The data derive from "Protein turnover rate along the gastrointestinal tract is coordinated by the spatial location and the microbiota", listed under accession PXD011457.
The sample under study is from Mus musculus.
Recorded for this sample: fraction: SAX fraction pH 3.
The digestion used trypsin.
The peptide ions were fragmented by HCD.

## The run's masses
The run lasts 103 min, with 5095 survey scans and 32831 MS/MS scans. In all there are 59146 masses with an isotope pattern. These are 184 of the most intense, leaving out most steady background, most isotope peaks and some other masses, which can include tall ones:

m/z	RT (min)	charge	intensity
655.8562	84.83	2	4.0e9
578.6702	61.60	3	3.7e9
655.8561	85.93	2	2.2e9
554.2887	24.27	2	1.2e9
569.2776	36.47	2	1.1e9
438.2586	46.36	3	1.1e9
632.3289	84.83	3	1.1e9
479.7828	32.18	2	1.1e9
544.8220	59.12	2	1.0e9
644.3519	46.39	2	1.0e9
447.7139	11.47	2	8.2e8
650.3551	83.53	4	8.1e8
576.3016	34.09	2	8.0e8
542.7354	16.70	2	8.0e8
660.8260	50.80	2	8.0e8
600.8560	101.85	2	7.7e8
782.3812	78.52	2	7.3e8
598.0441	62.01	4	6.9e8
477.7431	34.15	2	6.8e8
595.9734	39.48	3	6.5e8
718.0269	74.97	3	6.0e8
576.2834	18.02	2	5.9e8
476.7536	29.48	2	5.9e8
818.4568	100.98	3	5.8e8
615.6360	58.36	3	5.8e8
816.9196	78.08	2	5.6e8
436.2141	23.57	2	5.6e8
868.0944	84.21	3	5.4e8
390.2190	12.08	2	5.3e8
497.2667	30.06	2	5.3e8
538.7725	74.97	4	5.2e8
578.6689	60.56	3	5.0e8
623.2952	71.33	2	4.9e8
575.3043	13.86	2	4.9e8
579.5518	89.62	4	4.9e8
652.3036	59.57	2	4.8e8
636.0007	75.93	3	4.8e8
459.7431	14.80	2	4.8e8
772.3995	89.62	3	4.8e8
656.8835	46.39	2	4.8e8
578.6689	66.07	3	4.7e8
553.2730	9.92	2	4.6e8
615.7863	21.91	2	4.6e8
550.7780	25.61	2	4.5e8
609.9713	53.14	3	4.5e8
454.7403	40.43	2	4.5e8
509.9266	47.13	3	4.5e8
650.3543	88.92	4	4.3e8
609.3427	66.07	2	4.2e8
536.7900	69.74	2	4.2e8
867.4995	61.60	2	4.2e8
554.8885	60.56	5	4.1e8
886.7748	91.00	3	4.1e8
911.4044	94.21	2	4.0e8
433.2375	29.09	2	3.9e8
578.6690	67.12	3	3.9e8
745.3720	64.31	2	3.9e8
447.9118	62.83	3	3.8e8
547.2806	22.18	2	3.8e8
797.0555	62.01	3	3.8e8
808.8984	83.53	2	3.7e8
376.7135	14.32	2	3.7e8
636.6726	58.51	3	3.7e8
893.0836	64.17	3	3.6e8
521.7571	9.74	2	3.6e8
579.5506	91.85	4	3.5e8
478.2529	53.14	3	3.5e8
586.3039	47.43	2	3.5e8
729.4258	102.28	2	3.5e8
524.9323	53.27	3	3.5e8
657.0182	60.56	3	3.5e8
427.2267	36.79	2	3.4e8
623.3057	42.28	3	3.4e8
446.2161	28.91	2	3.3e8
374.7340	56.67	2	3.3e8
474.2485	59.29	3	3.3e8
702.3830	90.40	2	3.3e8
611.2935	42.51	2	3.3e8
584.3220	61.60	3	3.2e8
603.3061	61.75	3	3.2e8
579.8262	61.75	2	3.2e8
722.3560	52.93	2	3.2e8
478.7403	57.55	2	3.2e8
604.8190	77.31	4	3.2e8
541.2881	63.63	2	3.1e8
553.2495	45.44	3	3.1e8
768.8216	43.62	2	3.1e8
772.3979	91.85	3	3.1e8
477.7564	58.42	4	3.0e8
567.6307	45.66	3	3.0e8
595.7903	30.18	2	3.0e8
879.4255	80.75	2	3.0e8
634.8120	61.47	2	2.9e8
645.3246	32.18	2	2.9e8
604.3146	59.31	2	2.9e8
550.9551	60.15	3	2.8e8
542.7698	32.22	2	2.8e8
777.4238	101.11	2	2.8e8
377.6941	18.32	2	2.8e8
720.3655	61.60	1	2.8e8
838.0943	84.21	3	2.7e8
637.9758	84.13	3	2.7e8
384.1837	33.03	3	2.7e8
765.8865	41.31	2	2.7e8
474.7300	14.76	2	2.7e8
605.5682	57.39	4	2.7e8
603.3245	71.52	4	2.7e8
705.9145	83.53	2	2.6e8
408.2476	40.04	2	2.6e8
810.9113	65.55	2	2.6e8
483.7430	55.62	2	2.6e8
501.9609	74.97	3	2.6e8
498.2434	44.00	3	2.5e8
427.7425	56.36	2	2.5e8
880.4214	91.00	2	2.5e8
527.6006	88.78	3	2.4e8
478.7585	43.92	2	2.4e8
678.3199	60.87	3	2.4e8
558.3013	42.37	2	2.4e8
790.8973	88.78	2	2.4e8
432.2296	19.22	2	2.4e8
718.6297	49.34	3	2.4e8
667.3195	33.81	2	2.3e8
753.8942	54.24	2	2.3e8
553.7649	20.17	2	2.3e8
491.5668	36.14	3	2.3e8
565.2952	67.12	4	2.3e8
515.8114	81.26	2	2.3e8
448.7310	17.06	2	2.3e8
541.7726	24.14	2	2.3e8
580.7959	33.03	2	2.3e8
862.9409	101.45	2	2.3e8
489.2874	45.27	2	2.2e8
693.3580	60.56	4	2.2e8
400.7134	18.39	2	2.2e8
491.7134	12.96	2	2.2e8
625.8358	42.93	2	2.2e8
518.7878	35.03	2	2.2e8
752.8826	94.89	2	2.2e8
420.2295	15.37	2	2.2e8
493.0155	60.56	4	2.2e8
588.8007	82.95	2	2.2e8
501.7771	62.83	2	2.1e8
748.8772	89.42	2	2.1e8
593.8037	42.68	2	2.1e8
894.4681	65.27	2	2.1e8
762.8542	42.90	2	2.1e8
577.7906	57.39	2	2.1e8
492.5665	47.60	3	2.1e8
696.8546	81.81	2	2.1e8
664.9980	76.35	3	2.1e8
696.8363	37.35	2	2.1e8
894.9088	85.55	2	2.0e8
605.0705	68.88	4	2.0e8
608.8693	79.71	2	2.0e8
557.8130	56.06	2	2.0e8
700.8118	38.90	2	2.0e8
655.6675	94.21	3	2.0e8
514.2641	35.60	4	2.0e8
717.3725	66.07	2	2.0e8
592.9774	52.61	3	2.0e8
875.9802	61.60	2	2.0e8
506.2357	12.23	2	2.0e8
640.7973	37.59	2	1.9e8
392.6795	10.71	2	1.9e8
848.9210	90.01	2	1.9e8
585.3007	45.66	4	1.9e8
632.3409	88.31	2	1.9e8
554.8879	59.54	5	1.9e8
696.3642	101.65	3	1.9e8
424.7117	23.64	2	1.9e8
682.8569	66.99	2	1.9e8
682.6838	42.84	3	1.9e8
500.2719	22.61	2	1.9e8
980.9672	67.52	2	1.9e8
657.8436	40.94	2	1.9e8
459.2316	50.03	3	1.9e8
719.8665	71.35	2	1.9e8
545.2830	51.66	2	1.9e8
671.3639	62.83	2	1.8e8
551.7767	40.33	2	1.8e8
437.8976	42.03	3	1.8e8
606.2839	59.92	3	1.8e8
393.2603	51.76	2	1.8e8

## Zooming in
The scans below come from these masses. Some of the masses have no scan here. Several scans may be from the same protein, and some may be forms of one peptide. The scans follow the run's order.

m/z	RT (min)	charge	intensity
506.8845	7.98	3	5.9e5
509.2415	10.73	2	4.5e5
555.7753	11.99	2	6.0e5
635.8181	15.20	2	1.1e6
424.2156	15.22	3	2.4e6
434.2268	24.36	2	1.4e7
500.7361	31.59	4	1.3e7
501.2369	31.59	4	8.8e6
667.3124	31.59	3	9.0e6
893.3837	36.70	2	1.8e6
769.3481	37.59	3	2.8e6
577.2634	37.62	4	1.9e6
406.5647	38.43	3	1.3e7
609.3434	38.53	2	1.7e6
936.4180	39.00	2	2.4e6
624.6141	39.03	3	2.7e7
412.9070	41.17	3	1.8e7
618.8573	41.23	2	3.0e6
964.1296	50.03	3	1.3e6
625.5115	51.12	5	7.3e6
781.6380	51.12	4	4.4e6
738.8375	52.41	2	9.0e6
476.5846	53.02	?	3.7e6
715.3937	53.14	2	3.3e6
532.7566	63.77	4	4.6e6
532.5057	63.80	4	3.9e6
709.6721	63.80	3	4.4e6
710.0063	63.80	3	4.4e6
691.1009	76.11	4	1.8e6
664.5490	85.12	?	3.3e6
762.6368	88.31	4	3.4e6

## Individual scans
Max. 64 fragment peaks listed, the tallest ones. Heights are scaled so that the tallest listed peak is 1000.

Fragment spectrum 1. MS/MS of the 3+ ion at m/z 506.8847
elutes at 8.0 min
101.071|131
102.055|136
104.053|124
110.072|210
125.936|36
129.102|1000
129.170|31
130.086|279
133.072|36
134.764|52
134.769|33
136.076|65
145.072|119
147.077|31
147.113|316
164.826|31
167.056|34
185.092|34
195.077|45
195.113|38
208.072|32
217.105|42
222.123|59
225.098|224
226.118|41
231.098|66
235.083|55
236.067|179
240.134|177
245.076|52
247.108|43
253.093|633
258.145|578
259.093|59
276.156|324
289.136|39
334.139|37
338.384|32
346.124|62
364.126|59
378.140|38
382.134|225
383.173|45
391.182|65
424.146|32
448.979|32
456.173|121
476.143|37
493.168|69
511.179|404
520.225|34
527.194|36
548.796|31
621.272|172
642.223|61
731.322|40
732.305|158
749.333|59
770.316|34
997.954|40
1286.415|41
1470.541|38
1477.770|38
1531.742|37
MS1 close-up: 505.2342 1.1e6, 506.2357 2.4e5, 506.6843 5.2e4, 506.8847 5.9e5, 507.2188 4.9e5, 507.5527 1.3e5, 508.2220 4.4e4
Matches:
1) DHEEMKQTEDEK	secure
Fragment assignments:
  101.071 imm. Q
  102.055 imm. E
  104.053 imm. M
  110.072 imm. H
  129.102 y_1-H2O
  130.086 y_1-NH3
  147.113 y_1
  225.098 a_2
  231.098 int. TE
  235.083 b_2-H2O
  245.076 int. ED
  253.093 b_2
  258.145 y_2-H2O
  259.093 int. EE
  276.156 y_2
  346.124 int. TED
  364.126 b_3-H2O
  382.134 b_3
  391.182 y_3
  493.168 b_4-H2O
  511.179 b_4
  520.225 y_4
  527.194 int. HEEM
  621.272 y_5
  642.223 b_5
  731.322 y_6-H2O
  732.305 y_6-NH3
  749.333 y_6
  770.316 b_6

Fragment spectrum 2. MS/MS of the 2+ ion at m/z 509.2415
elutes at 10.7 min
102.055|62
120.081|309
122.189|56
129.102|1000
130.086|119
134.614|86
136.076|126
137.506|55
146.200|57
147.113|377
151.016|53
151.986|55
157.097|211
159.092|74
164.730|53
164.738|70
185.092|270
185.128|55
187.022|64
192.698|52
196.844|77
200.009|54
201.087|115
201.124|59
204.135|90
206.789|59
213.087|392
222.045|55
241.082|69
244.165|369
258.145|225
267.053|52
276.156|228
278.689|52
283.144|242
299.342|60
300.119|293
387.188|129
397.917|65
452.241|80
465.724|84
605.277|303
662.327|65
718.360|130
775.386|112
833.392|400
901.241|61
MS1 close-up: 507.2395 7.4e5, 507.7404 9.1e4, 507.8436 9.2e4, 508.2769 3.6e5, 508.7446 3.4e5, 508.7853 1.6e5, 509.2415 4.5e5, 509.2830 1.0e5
Matches:
1) SPDLAEEEK	secure
Fragment assignments:
  102.055 imm. E
  129.102 y_1-H2O
  130.086 y_1-NH3
  147.113 y_1
  157.097 a_2
  185.092 b_2
  258.145 y_2-H2O
  276.156 y_2
  300.119 b_3
  387.188 y_3-H2O
  465.724 y_8++
  605.277 y_5
  718.360 y_6
  833.392 y_7

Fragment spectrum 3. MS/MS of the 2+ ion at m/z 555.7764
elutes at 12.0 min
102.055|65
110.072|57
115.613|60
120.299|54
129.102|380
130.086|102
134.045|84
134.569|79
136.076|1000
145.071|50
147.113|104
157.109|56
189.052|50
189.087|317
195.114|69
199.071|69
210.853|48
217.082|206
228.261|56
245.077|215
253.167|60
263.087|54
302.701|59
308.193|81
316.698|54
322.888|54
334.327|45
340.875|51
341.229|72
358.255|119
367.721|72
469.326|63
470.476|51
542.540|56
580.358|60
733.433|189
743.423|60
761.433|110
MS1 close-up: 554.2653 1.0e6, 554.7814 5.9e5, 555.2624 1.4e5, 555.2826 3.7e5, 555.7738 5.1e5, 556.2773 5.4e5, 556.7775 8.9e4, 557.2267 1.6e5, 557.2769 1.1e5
Matches:
1) RLAKYESED	secure
Fragment assignments:
  102.055 imm. E
  134.045 y_1
  136.076 imm. Y
  245.077 y_2-H2O
  253.167 b_2-NH3
  263.087 y_2
  316.698 b_5++
  341.229 b_3
  469.326 b_4
  733.433 a_6
  743.423 b_6-H2O
  761.433 b_6

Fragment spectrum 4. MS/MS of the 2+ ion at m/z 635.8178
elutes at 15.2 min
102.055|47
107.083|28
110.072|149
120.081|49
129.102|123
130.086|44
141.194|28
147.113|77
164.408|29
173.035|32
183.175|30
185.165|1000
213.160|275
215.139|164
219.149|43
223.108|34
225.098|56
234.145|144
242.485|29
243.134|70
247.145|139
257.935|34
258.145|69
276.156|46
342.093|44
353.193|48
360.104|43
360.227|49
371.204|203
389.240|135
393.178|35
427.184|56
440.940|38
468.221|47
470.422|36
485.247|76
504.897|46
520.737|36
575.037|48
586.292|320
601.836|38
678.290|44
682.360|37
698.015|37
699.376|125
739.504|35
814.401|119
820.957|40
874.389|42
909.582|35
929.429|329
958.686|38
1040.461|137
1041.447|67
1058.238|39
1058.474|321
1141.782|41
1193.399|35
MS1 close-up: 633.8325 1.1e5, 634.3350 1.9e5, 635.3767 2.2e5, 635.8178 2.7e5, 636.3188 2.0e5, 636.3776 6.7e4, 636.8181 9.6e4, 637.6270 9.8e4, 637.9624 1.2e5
Matches:
1) VLEDDITNHSK	secure
Fragment assignments:
  102.055 imm. E
  110.072 imm. H
  129.102 y_1-H2O
  130.086 y_1-NH3
  147.113 y_1
  185.165 a_2
  213.160 b_2
  215.139 int. IT
  225.098 int. HS
  234.145 y_2
  243.134 int. LE
  342.093 int. EDD-H2O
  353.193 y_3-H2O
  360.104 int. EDD
  371.204 y_3
  468.221 y_4-NH3
  485.247 y_4
  520.737 y_9-H2O++
  586.292 y_5
  682.360 y_6-NH3
  699.376 y_6
  814.401 y_7
  929.429 y_8
  1040.461 y_9-H2O
  1041.447 y_9-NH3
  1058.474 y_9

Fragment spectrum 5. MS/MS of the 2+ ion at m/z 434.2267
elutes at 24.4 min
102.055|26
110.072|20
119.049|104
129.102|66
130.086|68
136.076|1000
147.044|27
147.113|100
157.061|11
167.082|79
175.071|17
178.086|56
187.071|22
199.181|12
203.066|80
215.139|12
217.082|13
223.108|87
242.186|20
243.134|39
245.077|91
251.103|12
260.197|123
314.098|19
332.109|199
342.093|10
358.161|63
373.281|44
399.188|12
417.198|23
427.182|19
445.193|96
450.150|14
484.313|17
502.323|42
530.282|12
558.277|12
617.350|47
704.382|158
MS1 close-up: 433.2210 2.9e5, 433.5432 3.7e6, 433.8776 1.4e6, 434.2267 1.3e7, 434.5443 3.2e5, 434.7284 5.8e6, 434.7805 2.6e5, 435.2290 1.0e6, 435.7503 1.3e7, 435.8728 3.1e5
Matches:
1) YSDELLK	secure
Fragment assignments:
  102.055 imm. E
  129.102 y_1-H2O
  130.086 y_1-NH3
  136.076 imm. Y
  147.113 y_1
  175.071 int. SD-CO
  203.066 int. SD
  215.139 int. EL-CO
  217.082 int. DE-CO
  223.108 a_2
  242.186 y_2-H2O
  243.134 int. EL
  245.077 int. DE
  251.103 b_2
  260.197 y_2
  314.098 int. SDE-H2O
  332.109 int. SDE
  358.161 int. DEL
  373.281 y_3
  445.193 int. SDEL
  484.313 y_4-H2O
  502.323 y_4
  617.350 y_5
  704.382 y_6

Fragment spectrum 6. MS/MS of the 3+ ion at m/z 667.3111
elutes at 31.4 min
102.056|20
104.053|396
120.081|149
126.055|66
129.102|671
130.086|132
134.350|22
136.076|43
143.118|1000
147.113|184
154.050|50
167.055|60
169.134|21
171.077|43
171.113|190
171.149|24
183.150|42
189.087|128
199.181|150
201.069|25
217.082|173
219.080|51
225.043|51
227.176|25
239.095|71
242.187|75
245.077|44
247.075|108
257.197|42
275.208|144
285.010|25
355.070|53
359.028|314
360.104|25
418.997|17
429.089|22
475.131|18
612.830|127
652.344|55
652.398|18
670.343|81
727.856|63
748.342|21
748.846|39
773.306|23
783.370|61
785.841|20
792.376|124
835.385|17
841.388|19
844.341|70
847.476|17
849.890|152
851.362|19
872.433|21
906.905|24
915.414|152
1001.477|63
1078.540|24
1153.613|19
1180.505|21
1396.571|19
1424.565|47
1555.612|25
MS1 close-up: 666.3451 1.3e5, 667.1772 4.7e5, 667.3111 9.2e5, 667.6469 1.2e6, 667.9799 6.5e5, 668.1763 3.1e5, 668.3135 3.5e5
Matches:
1) GIMDEDDAC[Carbamidomethyl]GRQYTLKK	secure
Fragment assignments:
  102.056 imm. E
  104.053 imm. M
  129.102 y_1-H2O
  130.086 y_1-NH3
  136.076 imm. Y
  143.118 a_2
  147.113 y_1
  171.113 b_2
  217.082 int. DE-CO
  219.080 int. MD-CO
  242.187 int. LK
  245.077 int. DE
  247.075 int. MD
  257.197 y_2-H2O
  275.208 y_2
  360.104 int. DED
  475.131 int. DEDD
  612.830 y_10++
  652.398 y_5
  670.343 y_11++
  727.856 y_12++
  783.370 y_13-H2O++
  792.376 y_13++
  849.890 y_14++
  906.905 y_15-NH3++
  915.414 y_15++
  1153.613 y_9

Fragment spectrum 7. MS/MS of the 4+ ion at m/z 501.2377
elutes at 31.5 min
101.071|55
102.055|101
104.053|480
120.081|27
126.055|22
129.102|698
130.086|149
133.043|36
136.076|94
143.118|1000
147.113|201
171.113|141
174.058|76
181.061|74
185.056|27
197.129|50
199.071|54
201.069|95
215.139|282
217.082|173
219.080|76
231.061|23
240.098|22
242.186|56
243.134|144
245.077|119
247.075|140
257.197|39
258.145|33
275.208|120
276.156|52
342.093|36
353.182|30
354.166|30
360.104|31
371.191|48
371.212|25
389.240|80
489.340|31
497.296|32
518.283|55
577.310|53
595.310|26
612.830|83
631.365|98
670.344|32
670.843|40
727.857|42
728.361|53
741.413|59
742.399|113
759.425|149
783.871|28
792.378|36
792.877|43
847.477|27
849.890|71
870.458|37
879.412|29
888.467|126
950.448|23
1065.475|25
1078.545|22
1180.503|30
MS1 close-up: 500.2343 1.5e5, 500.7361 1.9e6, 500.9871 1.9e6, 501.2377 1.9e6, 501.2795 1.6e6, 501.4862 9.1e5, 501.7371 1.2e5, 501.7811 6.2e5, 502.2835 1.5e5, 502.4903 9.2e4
Matches:
1) GIMDEDDAC[Carbamidomethyl]GRQYTLKK at M+2	secure
Fragment assignments:
  101.071 imm. Q
  102.055 imm. E
  104.053 imm. M
  129.102 y_1-H2O
  130.086 y_1-NH3
  133.043 imm. C(cam)
  136.076 imm. Y
  143.118 a_2
  147.113 y_1
  171.113 b_2
  197.129 int. TL-H2O
  215.139 int. TL
  217.082 int. DE-CO
  219.080 int. MD-CO
  231.061 int. DD
  242.186 int. LK
  245.077 int. DE
  247.075 int. MD
  257.197 y_2-H2O
  275.208 y_2
  342.093 int. DED-H2O
  360.104 int. DED
  489.340 y_4
  497.296 y_8++
  577.310 y_9++
  612.830 y_10++
  670.344 y_11++
  670.843 y_11++ isotope
  727.857 y_12++
  728.361 y_12++ isotope
  783.871 y_13-NH3++
  792.378 y_13++
  792.877 y_13++ isotope
  849.890 y_14++

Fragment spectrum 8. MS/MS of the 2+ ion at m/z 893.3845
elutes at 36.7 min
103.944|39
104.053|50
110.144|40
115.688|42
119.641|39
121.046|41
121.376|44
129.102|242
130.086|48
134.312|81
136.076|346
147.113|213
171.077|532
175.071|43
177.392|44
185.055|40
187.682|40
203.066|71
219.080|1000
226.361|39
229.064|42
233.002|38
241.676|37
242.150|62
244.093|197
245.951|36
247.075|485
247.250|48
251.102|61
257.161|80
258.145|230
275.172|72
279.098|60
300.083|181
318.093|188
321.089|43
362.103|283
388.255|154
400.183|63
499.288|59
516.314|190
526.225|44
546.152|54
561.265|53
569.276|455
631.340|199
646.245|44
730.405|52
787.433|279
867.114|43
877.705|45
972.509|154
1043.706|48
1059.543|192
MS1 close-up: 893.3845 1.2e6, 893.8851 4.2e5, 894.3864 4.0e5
Matches:
1) DMDSDYSGQGVDQLQK	secure
Fragment assignments:
  104.053 imm. M
  129.102 y_1-H2O
  130.086 y_1-NH3
  136.076 imm. Y
  147.113 y_1
  175.071 int. DS-CO
  185.055 int. DS-H2O
  203.066 int. DS
  219.080 a_2
  229.064 b_2-H2O
  242.150 int. QL
  244.093 int. DQ
  247.075 b_2
  251.102 int. YS
  257.161 y_2-H2O
  258.145 y_2-NH3
  275.172 y_2
  279.098 int. DY
  300.083 int. DSD-H2O
  318.093 int. DSD
  362.103 b_3
  388.255 y_3
  400.183 int. QGVD
  499.288 y_4-NH3
  516.314 y_4
  546.152 b_5-H2O
  631.340 y_5
  730.405 y_6
  787.433 y_7
  972.509 y_9
  1059.543 y_10

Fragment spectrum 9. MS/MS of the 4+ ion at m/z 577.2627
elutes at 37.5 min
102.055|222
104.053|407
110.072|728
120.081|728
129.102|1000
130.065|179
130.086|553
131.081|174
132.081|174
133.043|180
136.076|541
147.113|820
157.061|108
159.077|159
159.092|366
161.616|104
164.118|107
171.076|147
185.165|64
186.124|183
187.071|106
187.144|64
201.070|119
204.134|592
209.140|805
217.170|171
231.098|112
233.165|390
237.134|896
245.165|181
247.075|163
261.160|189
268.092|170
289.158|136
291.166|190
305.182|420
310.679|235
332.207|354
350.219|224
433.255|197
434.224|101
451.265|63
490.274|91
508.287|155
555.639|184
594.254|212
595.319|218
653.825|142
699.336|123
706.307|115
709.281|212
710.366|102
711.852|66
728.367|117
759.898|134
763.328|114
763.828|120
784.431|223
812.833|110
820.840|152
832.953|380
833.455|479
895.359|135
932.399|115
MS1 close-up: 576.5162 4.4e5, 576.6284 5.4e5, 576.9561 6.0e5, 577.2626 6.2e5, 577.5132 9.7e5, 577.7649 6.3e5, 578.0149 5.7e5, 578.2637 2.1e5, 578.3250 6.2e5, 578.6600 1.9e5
Matches:
1) HVLTGSADNSC[Carbamidomethyl]RLWDC[Carbamidomethyl]ETGK	secure
Fragment assignments:
  102.055 imm. E
  110.072 imm. H
  129.102 y_1-H2O
  130.086 y_1-NH3
  131.081 int. TG-CO
  133.043 imm. C(cam)
  147.113 y_1
  159.077 int. TG
  159.092 imm. W
  186.124 y_2-H2O
  187.071 int. AD
  204.134 y_2
  209.140 a_2
  231.098 int. ET
  237.134 b_2
  289.158 b_6-H2O++
  305.182 y_3
  332.207 b_3-H2O
  350.219 b_3
  433.255 b_4-H2O
  434.224 y_4
  451.265 b_4
  490.274 b_5-H2O
  508.287 b_5
  594.254 y_5
  595.319 b_6
  706.307 y_11++
  709.281 y_6
  763.328 y_12++
  763.828 y_12++ isotope
  820.840 y_13++
  895.359 y_7

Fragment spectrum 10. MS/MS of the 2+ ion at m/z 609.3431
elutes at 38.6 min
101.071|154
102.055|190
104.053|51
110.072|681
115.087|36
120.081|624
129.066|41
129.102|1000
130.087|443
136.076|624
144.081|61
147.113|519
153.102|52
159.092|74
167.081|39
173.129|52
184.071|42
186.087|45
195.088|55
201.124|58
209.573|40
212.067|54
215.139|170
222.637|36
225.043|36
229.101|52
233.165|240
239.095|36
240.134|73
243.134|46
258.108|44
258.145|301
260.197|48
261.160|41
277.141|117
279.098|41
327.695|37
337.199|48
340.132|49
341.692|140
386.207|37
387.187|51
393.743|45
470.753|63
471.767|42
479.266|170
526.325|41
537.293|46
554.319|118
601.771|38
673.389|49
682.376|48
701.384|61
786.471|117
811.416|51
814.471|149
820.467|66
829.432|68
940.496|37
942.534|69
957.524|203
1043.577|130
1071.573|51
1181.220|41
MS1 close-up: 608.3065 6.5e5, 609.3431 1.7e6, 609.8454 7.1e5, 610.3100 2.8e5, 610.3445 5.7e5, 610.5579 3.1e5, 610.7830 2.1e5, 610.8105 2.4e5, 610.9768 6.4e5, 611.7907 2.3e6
Matches:
1) LFHRFLQEK	secure
Fragment assignments:
  101.071 imm. Q
  102.055 imm. E
  110.072 imm. H
  120.081 imm. F
  129.102 y_1-H2O
  130.087 y_1-NH3
  147.113 y_1
  233.165 a_2
  258.108 int. QE
  258.145 y_2-H2O
  261.160 b_2
  386.207 y_3-H2O
  387.187 y_3-NH3
  470.753 y_7-NH3++
  471.767 b_7++
  479.266 y_7++
  526.325 a_4
  537.293 b_4-NH3
  554.319 b_4
  673.389 a_5
  701.384 b_5
  786.471 a_6
  814.471 b_6
  820.467 y_6
  940.496 y_7-NH3
  942.534 b_7
  957.524 y_7
  1043.577 a_8
  1071.573 b_8

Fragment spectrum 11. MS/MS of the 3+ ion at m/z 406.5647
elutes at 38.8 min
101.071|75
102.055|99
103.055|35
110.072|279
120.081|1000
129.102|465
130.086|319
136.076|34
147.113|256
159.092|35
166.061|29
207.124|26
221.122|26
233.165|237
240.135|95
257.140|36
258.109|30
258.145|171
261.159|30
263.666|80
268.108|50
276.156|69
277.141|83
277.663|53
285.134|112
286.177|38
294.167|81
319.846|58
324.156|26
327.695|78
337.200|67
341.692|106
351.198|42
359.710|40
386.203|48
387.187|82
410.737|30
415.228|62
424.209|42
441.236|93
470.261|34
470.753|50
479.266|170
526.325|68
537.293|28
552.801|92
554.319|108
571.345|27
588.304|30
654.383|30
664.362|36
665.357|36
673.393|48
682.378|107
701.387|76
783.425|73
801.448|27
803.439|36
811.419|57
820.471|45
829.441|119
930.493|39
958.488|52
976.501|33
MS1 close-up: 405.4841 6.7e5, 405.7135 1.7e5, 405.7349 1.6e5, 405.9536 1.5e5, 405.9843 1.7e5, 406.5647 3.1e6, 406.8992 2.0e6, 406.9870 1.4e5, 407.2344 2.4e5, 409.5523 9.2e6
Same neutral mass as scan 10, at another charge and at about the same time. Recurring here: that scan's b_2, b_4, b_5, y_1, y_6 and y_7++.
Matches:
1) LFHRFLQEK	secure
Fragment assignments:
  101.071 imm. Q
  102.055 imm. E
  110.072 imm. H
  120.081 imm. F
  129.102 y_1-H2O
  130.086 y_1-NH3
  147.113 y_1
  233.165 a_2
  257.140 int. FH-CO
  258.109 int. QE
  258.145 y_2-H2O
  261.159 b_2
  276.156 y_2
  277.663 b_4++
  285.134 int. FH
  294.167 int. HR
  319.846 y_7+++
  351.198 b_5++
  386.203 y_3-H2O
  387.187 y_3-NH3
  410.737 y_6++
  441.236 int. FHR
  470.261 y_7-H2O++
  470.753 y_7-NH3++
  479.266 y_7++
  526.325 a_4
  537.293 b_4-NH3
  552.801 y_8++
  554.319 b_4
  588.304 int. FHRF
  664.362 y_5
  673.393 a_5
  701.387 b_5
  803.439 y_6-NH3
  820.471 y_6

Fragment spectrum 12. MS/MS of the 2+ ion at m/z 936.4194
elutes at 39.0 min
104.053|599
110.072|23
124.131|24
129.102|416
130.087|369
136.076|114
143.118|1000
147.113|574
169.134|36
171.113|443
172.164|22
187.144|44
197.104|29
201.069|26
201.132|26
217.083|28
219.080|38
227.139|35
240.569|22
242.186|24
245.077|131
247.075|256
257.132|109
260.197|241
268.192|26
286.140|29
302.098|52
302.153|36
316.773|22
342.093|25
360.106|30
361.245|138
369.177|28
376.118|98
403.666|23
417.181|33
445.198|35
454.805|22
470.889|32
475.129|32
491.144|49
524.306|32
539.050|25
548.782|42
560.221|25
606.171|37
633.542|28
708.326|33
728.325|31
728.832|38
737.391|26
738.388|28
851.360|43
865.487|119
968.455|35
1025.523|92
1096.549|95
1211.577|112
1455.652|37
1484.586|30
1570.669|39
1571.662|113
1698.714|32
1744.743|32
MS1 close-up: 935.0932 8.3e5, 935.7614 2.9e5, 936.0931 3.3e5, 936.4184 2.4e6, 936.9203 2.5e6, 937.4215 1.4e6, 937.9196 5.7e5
Against scan 6, this peptide measures about 128.09 Da lighter. Shared peaks include that scan's b_2 and y_1. Shifted by that mass, divided by the ion's charge: scan 6's y_5 to 524.306 (y_4 here), y_9 to 1025.523 (y_8 here), y_10++ to 548.782 (y_9++ here), y_13++ to 728.325 (y_12++ here), y_15++ to 851.360 (y_14++ here).
Matches:
1) GIMDEDDAC[Carbamidomethyl]GRQYTLK	secure
Fragment assignments:
  104.053 imm. M
  129.102 y_1-H2O
  130.087 y_1-NH3
  136.076 imm. Y
  143.118 a_2
  147.113 y_1
  171.113 b_2
  217.083 int. DE-CO
  219.080 int. MD-CO
  242.186 y_2-H2O
  245.077 int. DE
  247.075 int. MD
  260.197 y_2
  302.098 int. DDA
  302.153 b_3
  342.093 int. DED-H2O
  360.106 int. DED
  361.245 y_3
  376.118 int. MDE
  417.181 b_4
  445.198 int. AC[Carbamidomethyl]GR
  475.129 int. DEDD
  491.144 int. MDED
  524.306 y_4
  548.782 y_9++
  728.325 y_12++
  728.832 y_12++ isotope
  851.360 y_14++
  865.487 y_7
  1025.523 y_8
  1096.549 y_9
  1211.577 y_10
  1455.652 y_12
  1570.669 y_13

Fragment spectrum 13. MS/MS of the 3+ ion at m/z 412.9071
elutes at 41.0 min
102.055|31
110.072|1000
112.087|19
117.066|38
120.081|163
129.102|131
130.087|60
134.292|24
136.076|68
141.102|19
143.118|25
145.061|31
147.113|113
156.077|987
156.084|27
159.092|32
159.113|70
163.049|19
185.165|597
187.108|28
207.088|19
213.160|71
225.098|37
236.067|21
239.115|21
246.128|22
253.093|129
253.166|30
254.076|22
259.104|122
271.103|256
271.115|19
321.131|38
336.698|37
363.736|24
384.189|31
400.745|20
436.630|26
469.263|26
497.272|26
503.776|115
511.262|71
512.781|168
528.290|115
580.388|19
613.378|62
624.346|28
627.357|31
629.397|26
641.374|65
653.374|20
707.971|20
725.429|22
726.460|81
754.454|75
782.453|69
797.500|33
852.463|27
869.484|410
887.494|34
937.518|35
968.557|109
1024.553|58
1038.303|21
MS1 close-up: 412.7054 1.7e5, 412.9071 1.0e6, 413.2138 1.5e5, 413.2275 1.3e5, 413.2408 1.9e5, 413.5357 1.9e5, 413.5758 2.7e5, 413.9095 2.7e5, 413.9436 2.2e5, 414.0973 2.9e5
Matches:
1) IVSGNLRILDH	secure
Fragment assignments:
  110.072 imm. H
  112.087 imm. R-NH3
  117.066 int. SG-CO
  145.061 int. SG
  156.077 y_1
  159.113 int. VS-CO
  185.165 a_2
  187.108 int. VS
  213.160 b_2
  253.093 y_2-H2O
  259.104 int. SGN
  271.103 y_2
  384.189 y_3
  469.263 y_8++
  497.272 y_4
  503.776 y_9-H2O++
  512.781 y_9++
  653.374 y_5
  937.518 y_8
  1024.553 y_9

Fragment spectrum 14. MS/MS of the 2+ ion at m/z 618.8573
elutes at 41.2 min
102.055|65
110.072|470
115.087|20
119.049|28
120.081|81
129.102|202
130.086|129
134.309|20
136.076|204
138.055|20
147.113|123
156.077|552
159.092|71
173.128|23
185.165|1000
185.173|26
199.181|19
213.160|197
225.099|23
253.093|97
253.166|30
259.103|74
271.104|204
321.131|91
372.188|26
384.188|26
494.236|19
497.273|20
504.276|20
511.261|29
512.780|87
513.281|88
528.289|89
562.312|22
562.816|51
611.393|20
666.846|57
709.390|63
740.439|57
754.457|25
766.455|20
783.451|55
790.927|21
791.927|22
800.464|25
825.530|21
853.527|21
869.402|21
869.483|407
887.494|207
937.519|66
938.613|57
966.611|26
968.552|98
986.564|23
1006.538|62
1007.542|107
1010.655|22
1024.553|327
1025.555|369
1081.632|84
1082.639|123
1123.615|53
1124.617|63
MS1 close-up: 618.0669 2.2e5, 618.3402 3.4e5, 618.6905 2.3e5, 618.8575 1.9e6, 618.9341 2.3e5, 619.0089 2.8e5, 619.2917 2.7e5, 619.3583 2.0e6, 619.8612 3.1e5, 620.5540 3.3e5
The same neutral mass as scan 13, at another charge and at about the same time. The peaks in common include scan 13's b_2, y_1, y_2, y_3, y_4, y_8, y_9 and y_9++.
Matches:
1) IVSGNLRILDH	secure
Fragment assignments:
  110.072 imm. H
  156.077 y_1
  185.165 a_2
  213.160 b_2
  253.093 y_2-H2O
  259.103 int. SGN
  271.104 y_2
  372.188 int. SGNL
  384.188 y_3
  497.273 y_4
  512.780 y_9++
  513.281 y_9++ isotope
  562.312 y_10++
  740.439 b_7
  766.455 y_6
  825.530 a_8
  853.527 b_8
  937.519 y_8
  938.613 a_9
  966.611 b_9
  1006.538 y_9-H2O
  1024.553 y_9
  1025.555 y_9 isotope
  1081.632 b_10
  1123.615 y_10
  1124.617 y_10 isotope

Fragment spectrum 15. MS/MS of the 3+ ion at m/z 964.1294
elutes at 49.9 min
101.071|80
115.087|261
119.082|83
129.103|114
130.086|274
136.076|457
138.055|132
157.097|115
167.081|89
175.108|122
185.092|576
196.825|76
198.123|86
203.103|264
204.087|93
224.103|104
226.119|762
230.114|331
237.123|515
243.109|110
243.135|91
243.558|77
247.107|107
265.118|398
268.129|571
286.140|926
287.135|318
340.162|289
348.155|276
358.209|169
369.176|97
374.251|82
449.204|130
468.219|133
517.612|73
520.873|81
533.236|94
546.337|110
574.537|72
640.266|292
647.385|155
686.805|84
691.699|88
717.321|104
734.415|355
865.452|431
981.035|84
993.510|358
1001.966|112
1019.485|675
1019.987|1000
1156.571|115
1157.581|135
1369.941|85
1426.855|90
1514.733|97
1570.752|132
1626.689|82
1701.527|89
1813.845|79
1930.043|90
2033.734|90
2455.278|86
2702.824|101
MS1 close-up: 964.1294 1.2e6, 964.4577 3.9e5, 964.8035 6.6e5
Matches:
1) TTTYTQGVPQNQGDLEYQMSTTARAK at M+1	probable
Fragment assignments:
  101.071 imm. Q
  129.103 y_1-H2O
  130.086 y_1-NH3
  136.076 imm. Y
  175.108 a_2
  185.092 b_2-H2O
  203.103 b_2
  286.140 b_3-H2O
  287.135 int. TQG
  340.162 int. PQN
  374.251 y_3
  449.204 b_4-H2O
  468.219 int. PQNQ
  546.337 y_5
  640.266 int. PQNQGD
  647.385 y_6
  734.415 y_7
  865.452 y_8
  993.510 y_9
  1019.485 y_18++
  1019.987 y_18++ isotope
  1156.571 y_10
  1157.581 y_10 isotope
  1570.752 y_14

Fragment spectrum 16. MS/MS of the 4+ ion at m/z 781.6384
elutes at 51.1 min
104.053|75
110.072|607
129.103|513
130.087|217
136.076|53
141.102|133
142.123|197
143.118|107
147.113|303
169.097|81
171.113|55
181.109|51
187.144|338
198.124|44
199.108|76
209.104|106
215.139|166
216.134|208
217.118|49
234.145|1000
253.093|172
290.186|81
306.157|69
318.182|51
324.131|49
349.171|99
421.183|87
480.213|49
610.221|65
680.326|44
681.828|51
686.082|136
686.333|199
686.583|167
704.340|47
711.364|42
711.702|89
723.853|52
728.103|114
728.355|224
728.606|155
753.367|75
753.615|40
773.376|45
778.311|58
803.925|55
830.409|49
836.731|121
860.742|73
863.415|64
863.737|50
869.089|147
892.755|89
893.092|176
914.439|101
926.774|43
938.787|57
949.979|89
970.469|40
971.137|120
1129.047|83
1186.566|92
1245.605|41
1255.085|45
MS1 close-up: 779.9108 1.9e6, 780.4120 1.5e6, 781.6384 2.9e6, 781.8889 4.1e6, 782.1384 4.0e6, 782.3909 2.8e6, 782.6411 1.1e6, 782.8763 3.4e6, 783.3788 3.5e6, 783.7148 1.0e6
Matches:
1) ITPAHDQNDYEVGQRHRLEAISIMDSK	probable
Fragment assignments:
  104.053 imm. M
  110.072 imm. H
  129.103 y_1-H2O
  130.087 y_1-NH3
  136.076 imm. Y
  141.102 int. PA-CO
  147.113 y_1
  169.097 int. PA
  171.113 int. TP-CO
  181.109 int. AH-CO
  187.144 a_2
  199.108 int. TP
  209.104 int. AH
  215.139 b_2
  216.134 y_2-H2O
  217.118 y_2-NH3
  234.145 y_2
  253.093 int. HD
  306.157 int. PAH
  324.131 int. AHD
  349.171 y_3
  421.183 int. PAHD
  480.213 y_4
  680.326 y_6
  711.364 y_18+++
  711.702 y_18+++ isotope
  728.103 y_25++++
  728.355 y_25++++ isotope
  728.606 y_25++++ 2nd isotope
  753.367 y_26++++
  753.615 y_26++++ isotope
  830.409 y_21+++
  914.439 y_23+++
  970.469 y_25+++

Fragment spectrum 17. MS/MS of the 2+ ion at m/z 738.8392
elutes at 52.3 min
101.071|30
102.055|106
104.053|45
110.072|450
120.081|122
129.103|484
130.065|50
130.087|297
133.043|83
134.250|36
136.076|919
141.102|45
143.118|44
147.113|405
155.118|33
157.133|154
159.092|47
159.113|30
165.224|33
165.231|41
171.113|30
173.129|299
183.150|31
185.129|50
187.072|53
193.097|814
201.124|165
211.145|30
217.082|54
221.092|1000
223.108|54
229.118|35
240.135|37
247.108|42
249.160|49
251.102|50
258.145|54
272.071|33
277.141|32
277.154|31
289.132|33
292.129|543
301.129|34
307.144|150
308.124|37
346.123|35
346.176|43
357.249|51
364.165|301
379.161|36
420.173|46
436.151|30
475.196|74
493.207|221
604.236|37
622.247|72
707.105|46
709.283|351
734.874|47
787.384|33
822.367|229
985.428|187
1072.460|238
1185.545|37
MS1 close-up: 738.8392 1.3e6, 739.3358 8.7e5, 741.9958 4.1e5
Matches:
1) GYALSYLSEEGC[Carbamidomethyl]K	secure
Fragment assignments:
  102.055 imm. E
  129.103 y_1-H2O
  130.087 y_1-NH3
  133.043 imm. C(cam)
  136.076 imm. Y
  147.113 y_1
  157.133 int. AL-CO
  173.129 int. LS-CO
  185.129 int. AL
  187.072 int. EG
  193.097 a_2
  201.124 int. LS
  217.082 int. SE
  221.092 b_2
  223.108 int. SY-CO
  249.160 int. YL-CO
  251.102 int. SY
  277.154 int. YL
  289.132 y_2-H2O
  292.129 b_3
  307.144 y_2
  346.123 int. SEE
  364.165 y_3
  475.196 y_4-H2O
  493.207 y_4
  604.236 y_5-H2O
  622.247 y_5
  709.283 y_6
  822.367 y_7
  985.428 y_8
  1072.460 y_9
  1185.545 y_10

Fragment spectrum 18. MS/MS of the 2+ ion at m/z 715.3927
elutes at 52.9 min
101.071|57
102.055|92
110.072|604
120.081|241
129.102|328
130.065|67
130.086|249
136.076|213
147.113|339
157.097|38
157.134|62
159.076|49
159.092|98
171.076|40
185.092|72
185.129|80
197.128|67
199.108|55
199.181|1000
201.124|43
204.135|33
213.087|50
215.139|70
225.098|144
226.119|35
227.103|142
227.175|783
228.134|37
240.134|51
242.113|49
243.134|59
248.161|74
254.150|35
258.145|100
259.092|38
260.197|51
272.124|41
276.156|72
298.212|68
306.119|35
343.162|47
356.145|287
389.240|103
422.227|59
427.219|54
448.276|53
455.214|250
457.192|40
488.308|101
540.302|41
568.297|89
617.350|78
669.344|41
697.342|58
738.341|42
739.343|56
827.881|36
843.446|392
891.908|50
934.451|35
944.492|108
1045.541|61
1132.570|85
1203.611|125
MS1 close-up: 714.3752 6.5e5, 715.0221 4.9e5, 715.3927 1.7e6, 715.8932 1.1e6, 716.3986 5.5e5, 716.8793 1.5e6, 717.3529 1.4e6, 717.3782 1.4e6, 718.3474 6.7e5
Matches:
1) LLASTTPEEVLEK	secure
Fragment assignments:
  102.055 imm. E
  129.102 y_1-H2O
  130.086 y_1-NH3
  147.113 y_1
  157.134 int. LA-CO
  159.076 int. AS
  185.129 int. LA
  199.108 int. TP
  199.181 a_2
  215.139 int. LE-CO
  227.103 int. PE
  227.175 b_2
  243.134 int. LE
  258.145 y_2-H2O
  259.092 int. EE
  276.156 y_2
  298.212 b_3
  356.145 int. PEE
  389.240 y_3
  422.227 y_7++
  455.214 int. PEEV
  457.192 int. TPEE
  488.308 y_4
  568.297 int. PEEVL
  617.350 y_5
  697.342 int. PEEVLE
  843.446 y_7
  944.492 y_8
  1045.541 y_9
  1132.570 y_10
  1203.611 y_11

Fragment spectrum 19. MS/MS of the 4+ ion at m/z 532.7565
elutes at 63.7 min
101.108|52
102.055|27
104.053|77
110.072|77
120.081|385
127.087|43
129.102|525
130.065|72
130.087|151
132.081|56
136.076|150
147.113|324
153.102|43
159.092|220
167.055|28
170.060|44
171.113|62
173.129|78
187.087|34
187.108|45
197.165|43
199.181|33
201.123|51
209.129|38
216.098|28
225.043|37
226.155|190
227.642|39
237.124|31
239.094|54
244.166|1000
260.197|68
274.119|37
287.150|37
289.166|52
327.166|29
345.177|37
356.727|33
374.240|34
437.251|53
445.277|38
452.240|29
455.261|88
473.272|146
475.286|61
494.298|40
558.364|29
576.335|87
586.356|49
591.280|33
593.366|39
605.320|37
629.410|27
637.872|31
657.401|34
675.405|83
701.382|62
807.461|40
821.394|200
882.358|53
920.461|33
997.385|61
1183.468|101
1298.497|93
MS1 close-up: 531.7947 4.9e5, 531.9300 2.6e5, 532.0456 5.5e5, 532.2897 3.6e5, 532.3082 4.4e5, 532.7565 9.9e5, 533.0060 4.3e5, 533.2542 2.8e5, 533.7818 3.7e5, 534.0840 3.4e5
Matches:
1) KLGSSLDWDRAC[Carbamidomethyl]FTMDPK at M+1	probable
Fragment assignments:
  101.108 a_1
  104.053 imm. M
  120.081 imm. F
  129.102 y_1-H2O
  130.087 y_1-NH3
  147.113 y_1
  159.092 imm. W
  171.113 int. LG
  173.129 int. SL-CO
  201.123 int. SL
  226.155 y_2-H2O
  244.166 y_2
  345.177 int. LGSS
  445.277 a_5
  455.261 b_5-H2O
  473.272 b_5
  558.364 a_6
  586.356 b_6
  591.280 y_5
  701.382 b_7

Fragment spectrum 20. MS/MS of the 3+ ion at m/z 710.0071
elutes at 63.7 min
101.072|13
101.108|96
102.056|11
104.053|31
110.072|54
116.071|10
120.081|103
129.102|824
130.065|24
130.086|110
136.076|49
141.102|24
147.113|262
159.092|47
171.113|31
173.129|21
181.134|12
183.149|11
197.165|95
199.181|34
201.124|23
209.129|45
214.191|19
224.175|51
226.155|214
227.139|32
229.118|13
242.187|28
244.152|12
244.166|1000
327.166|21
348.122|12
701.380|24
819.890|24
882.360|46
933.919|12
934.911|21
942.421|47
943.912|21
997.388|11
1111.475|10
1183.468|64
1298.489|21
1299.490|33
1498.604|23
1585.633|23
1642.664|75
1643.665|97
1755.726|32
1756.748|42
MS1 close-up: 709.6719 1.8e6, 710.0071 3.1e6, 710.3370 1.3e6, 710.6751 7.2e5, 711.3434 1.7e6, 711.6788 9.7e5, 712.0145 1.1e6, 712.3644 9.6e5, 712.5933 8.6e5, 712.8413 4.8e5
Matches:
1) KLGSSLDWDRAC[Carbamidomethyl]FTMDPK at M+1	uncertain
Fragment assignments:
  101.108 a_1
  104.053 imm. M
  120.081 imm. F
  129.102 y_1-H2O
  130.086 y_1-NH3
  141.102 b_3-H2O++
  147.113 y_1
  159.092 imm. W
  171.113 int. LG
  173.129 int. SL-CO
  201.124 int. SL
  214.191 a_2
  224.175 b_2-H2O
  226.155 y_2-H2O
  227.139 y_2-NH3
  229.118 int. LD
  242.187 b_2
  244.166 y_2
  348.122 int. TMD
  701.380 b_7
  933.919 b_16-NH3++
  942.421 b_16++

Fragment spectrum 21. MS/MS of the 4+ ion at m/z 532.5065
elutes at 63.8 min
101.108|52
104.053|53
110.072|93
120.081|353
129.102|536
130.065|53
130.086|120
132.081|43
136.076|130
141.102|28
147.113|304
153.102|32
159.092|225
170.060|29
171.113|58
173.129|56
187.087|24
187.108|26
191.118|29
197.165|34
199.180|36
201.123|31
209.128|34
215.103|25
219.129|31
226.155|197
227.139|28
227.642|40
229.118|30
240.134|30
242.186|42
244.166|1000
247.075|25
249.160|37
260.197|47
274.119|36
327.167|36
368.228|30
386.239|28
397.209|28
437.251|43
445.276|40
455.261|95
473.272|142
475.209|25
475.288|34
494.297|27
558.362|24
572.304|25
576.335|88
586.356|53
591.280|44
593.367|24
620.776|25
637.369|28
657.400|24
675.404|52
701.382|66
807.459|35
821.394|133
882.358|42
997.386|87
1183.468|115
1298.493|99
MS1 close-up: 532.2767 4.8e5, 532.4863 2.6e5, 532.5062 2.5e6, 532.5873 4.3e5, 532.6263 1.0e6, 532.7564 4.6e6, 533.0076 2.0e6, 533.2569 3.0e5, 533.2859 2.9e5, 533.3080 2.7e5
Matches:
1) KLGSSLDWDRAC[Carbamidomethyl]FTMDPK	secure
Fragment assignments:
  101.108 a_1
  104.053 imm. M
  120.081 imm. F
  129.102 y_1-H2O
  130.086 y_1-NH3
  141.102 b_3-H2O++
  147.113 y_1
  159.092 imm. W
  171.113 int. LG
  173.129 int. SL-CO
  201.123 int. SL
  226.155 y_2-H2O
  227.139 y_2-NH3
  229.118 int. LD
  242.186 b_2
  244.166 y_2
  247.075 int. MD
  368.228 b_4-H2O
  386.239 b_4
  445.276 a_5
  455.261 b_5-H2O
  473.272 b_5
  558.362 a_6
  586.356 b_6
  591.280 y_5
  620.776 y_10++
  701.382 b_7

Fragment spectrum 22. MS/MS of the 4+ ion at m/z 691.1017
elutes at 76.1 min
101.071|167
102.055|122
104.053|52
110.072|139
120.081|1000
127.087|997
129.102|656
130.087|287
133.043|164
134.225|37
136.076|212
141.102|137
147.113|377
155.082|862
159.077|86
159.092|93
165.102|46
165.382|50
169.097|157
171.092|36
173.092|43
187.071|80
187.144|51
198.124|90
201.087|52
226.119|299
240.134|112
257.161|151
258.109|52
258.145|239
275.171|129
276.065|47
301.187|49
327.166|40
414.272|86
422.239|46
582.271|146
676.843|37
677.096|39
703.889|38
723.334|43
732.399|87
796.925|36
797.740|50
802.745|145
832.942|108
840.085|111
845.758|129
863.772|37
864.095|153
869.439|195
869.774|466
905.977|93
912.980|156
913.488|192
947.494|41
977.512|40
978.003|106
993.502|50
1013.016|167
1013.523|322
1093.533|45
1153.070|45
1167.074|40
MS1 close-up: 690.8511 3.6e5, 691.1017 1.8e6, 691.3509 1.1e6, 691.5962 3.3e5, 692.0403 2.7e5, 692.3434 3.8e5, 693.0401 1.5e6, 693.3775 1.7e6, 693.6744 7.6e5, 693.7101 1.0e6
Matches:
1) GPAEGVLTLRARPPSEGEFVDC[Carbamidomethyl]FQK at M+1	probable
Fragment assignments:
  101.071 imm. Q
  102.055 imm. E
  120.081 imm. F
  127.087 a_2
  129.102 y_1-H2O
  130.087 y_1-NH3
  133.043 imm. C(cam)
  141.102 int. PA-CO
  147.113 y_1
  155.082 b_2
  159.077 int. EG-CO
  169.097 int. PA
  173.092 int. AE-CO
  187.071 int. EG
  198.124 a_3
  201.087 int. AE
  226.119 b_3
  257.161 y_2-H2O
  258.109 int. AEG
  258.145 y_2-NH3
  275.171 y_2
  276.065 int. DC[Carbamidomethyl]
  422.239 y_3
  582.271 y_4
  802.745 y_21+++
  845.758 y_22+++
  869.439 y_23+++
  869.774 y_23+++ isotope

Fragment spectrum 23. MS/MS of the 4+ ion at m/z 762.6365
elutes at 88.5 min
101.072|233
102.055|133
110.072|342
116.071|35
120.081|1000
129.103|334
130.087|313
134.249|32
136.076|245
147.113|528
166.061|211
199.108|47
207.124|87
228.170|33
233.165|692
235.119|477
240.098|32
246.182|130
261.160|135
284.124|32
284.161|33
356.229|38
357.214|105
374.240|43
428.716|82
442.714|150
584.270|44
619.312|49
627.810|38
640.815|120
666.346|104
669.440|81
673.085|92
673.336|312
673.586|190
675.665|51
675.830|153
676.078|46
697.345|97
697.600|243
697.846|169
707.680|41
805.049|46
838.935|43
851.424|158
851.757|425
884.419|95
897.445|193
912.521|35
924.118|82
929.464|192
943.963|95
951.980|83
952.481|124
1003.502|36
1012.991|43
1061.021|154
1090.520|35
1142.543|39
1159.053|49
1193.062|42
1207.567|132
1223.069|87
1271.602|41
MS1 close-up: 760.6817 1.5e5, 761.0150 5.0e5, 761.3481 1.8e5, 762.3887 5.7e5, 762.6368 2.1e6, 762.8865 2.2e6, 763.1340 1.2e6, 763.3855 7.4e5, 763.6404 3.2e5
Matches:
1) LFPHC[Carbamidomethyl]GRLYPEGLAQLARADDYEQVK at M+1	probable
Fragment assignments:
  101.072 imm. Q
  102.055 imm. E
  110.072 imm. H
  120.081 imm. F
  129.103 y_1-H2O
  130.087 y_1-NH3
  136.076 imm. Y
  147.113 y_1
  207.124 int. PH-CO
  228.170 y_2-H2O
  233.165 a_2
  235.119 int. PH
  246.182 y_2
  261.160 b_2
  284.124 int. PEG
  356.229 y_3-H2O
  357.214 y_3-NH3
  374.240 y_3
  666.346 y_5
  673.085 y_23++++
  673.336 y_23++++ isotope
  673.586 y_23++++ 2nd isotope
  697.345 y_24++++
  697.600 y_24++++ isotope
  697.846 y_24++++ 2nd isotope
  838.935 y_15++
  851.424 y_22+++
  851.757 y_22+++ isotope
  929.464 y_24+++
  951.980 y_17++
  952.481 y_17++ isotope

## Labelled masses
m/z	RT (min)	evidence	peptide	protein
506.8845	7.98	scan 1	DHEEMKQTEDEK	Sh2d4a
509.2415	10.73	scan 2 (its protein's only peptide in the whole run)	SPDLAEEEK	Mphosph8 (rests on one peptide)
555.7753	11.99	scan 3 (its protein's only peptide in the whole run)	RLAKYESED	Lztfl1 (rests on one peptide)
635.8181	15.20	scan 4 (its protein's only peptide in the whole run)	VLEDDITNHSK	Dst (rests on one peptide)
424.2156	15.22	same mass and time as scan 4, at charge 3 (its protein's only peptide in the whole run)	VLEDDITNHSK	Dst (rests on one peptide)
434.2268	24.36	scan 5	YSDELLK	QNG1
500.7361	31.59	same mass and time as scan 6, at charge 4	GIMDEDDAC[Carbamidomethyl]GRQYTLKK	Jup
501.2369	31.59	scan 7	GIMDEDDAC[Carbamidomethyl]GRQYTLKK at M+2	Jup
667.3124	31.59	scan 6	GIMDEDDAC[Carbamidomethyl]GRQYTLKK	Jup
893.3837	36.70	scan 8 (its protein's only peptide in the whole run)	DMDSDYSGQGVDQLQK	Tyms (rests on one peptide)
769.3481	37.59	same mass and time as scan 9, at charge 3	HVLTGSADNSC[Carbamidomethyl]RLWDC[Carbamidomethyl]ETGK	Eif3i
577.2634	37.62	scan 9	HVLTGSADNSC[Carbamidomethyl]RLWDC[Carbamidomethyl]ETGK	Eif3i
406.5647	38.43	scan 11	LFHRFLQEK	Ugp2
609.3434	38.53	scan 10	LFHRFLQEK	Ugp2
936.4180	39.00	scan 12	GIMDEDDAC[Carbamidomethyl]GRQYTLK	Jup
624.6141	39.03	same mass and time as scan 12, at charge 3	GIMDEDDAC[Carbamidomethyl]GRQYTLK	Jup
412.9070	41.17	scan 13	IVSGNLRILDH	Ugp2
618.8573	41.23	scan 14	IVSGNLRILDH	Ugp2
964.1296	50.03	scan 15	TTTYTQGVPQNQGDLEYQMSTTARAK at M+1	Jup
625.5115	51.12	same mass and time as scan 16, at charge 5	ITPAHDQNDYEVGQRHRLEAISIMDSK	Vars1
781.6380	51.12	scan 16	ITPAHDQNDYEVGQRHRLEAISIMDSK	Vars1
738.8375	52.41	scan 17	GYALSYLSEEGC[Carbamidomethyl]K	Sh2d4a
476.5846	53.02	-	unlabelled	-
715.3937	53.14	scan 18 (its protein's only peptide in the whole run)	LLASTTPEEVLEK	UPF0235 protein C15orf40 homolog (Q9CRC3) (rests on one peptide)
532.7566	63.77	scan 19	KLGSSLDWDRAC[Carbamidomethyl]FTMDPK at M+1	Vars1
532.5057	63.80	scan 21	KLGSSLDWDRAC[Carbamidomethyl]FTMDPK	Vars1
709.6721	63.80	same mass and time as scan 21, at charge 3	KLGSSLDWDRAC[Carbamidomethyl]FTMDPK	Vars1
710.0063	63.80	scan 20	KLGSSLDWDRAC[Carbamidomethyl]FTMDPK at M+1 (uncertain)	Vars1, if the peptide is right
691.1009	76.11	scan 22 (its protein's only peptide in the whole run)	GPAEGVLTLRARPPSEGEFVDC[Carbamidomethyl]FQK at M+1	Eps8l2 (rests on one peptide)
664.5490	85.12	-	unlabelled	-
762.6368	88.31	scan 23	LFPHC[Carbamidomethyl]GRLYPEGLAQLARADDYEQVK at M+1	Atp6v0d1

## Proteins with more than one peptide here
- Scans 1 and 17: 2 peptides of SH2 domain-containing protein 4A (Sh2d4a, Q9D7V1). These scans cover residues 178-189 and 347-359 of its 421 residues.
- Scans 6, 7, 12 and 15: 3 peptides of Junction plakoglobin (Jup, Q02257). These scans cover residues 41-83 of its 745 residues.
- Scans 10, 11, 13 and 14: 2 peptides of UTP--glucose-1-phosphate uridylyltransferase (Ugp2, Q91ZJ5). These scans cover residues 61-69 and 498-508 of its 508 residues.
- Scans 16, 19 and 21: 2 peptides of Valine--tRNA ligase (Vars1, Q9Z1Q9). These scans cover residues 432-449 and 591-617 of its 1263 residues. Scan 20 may belong here too.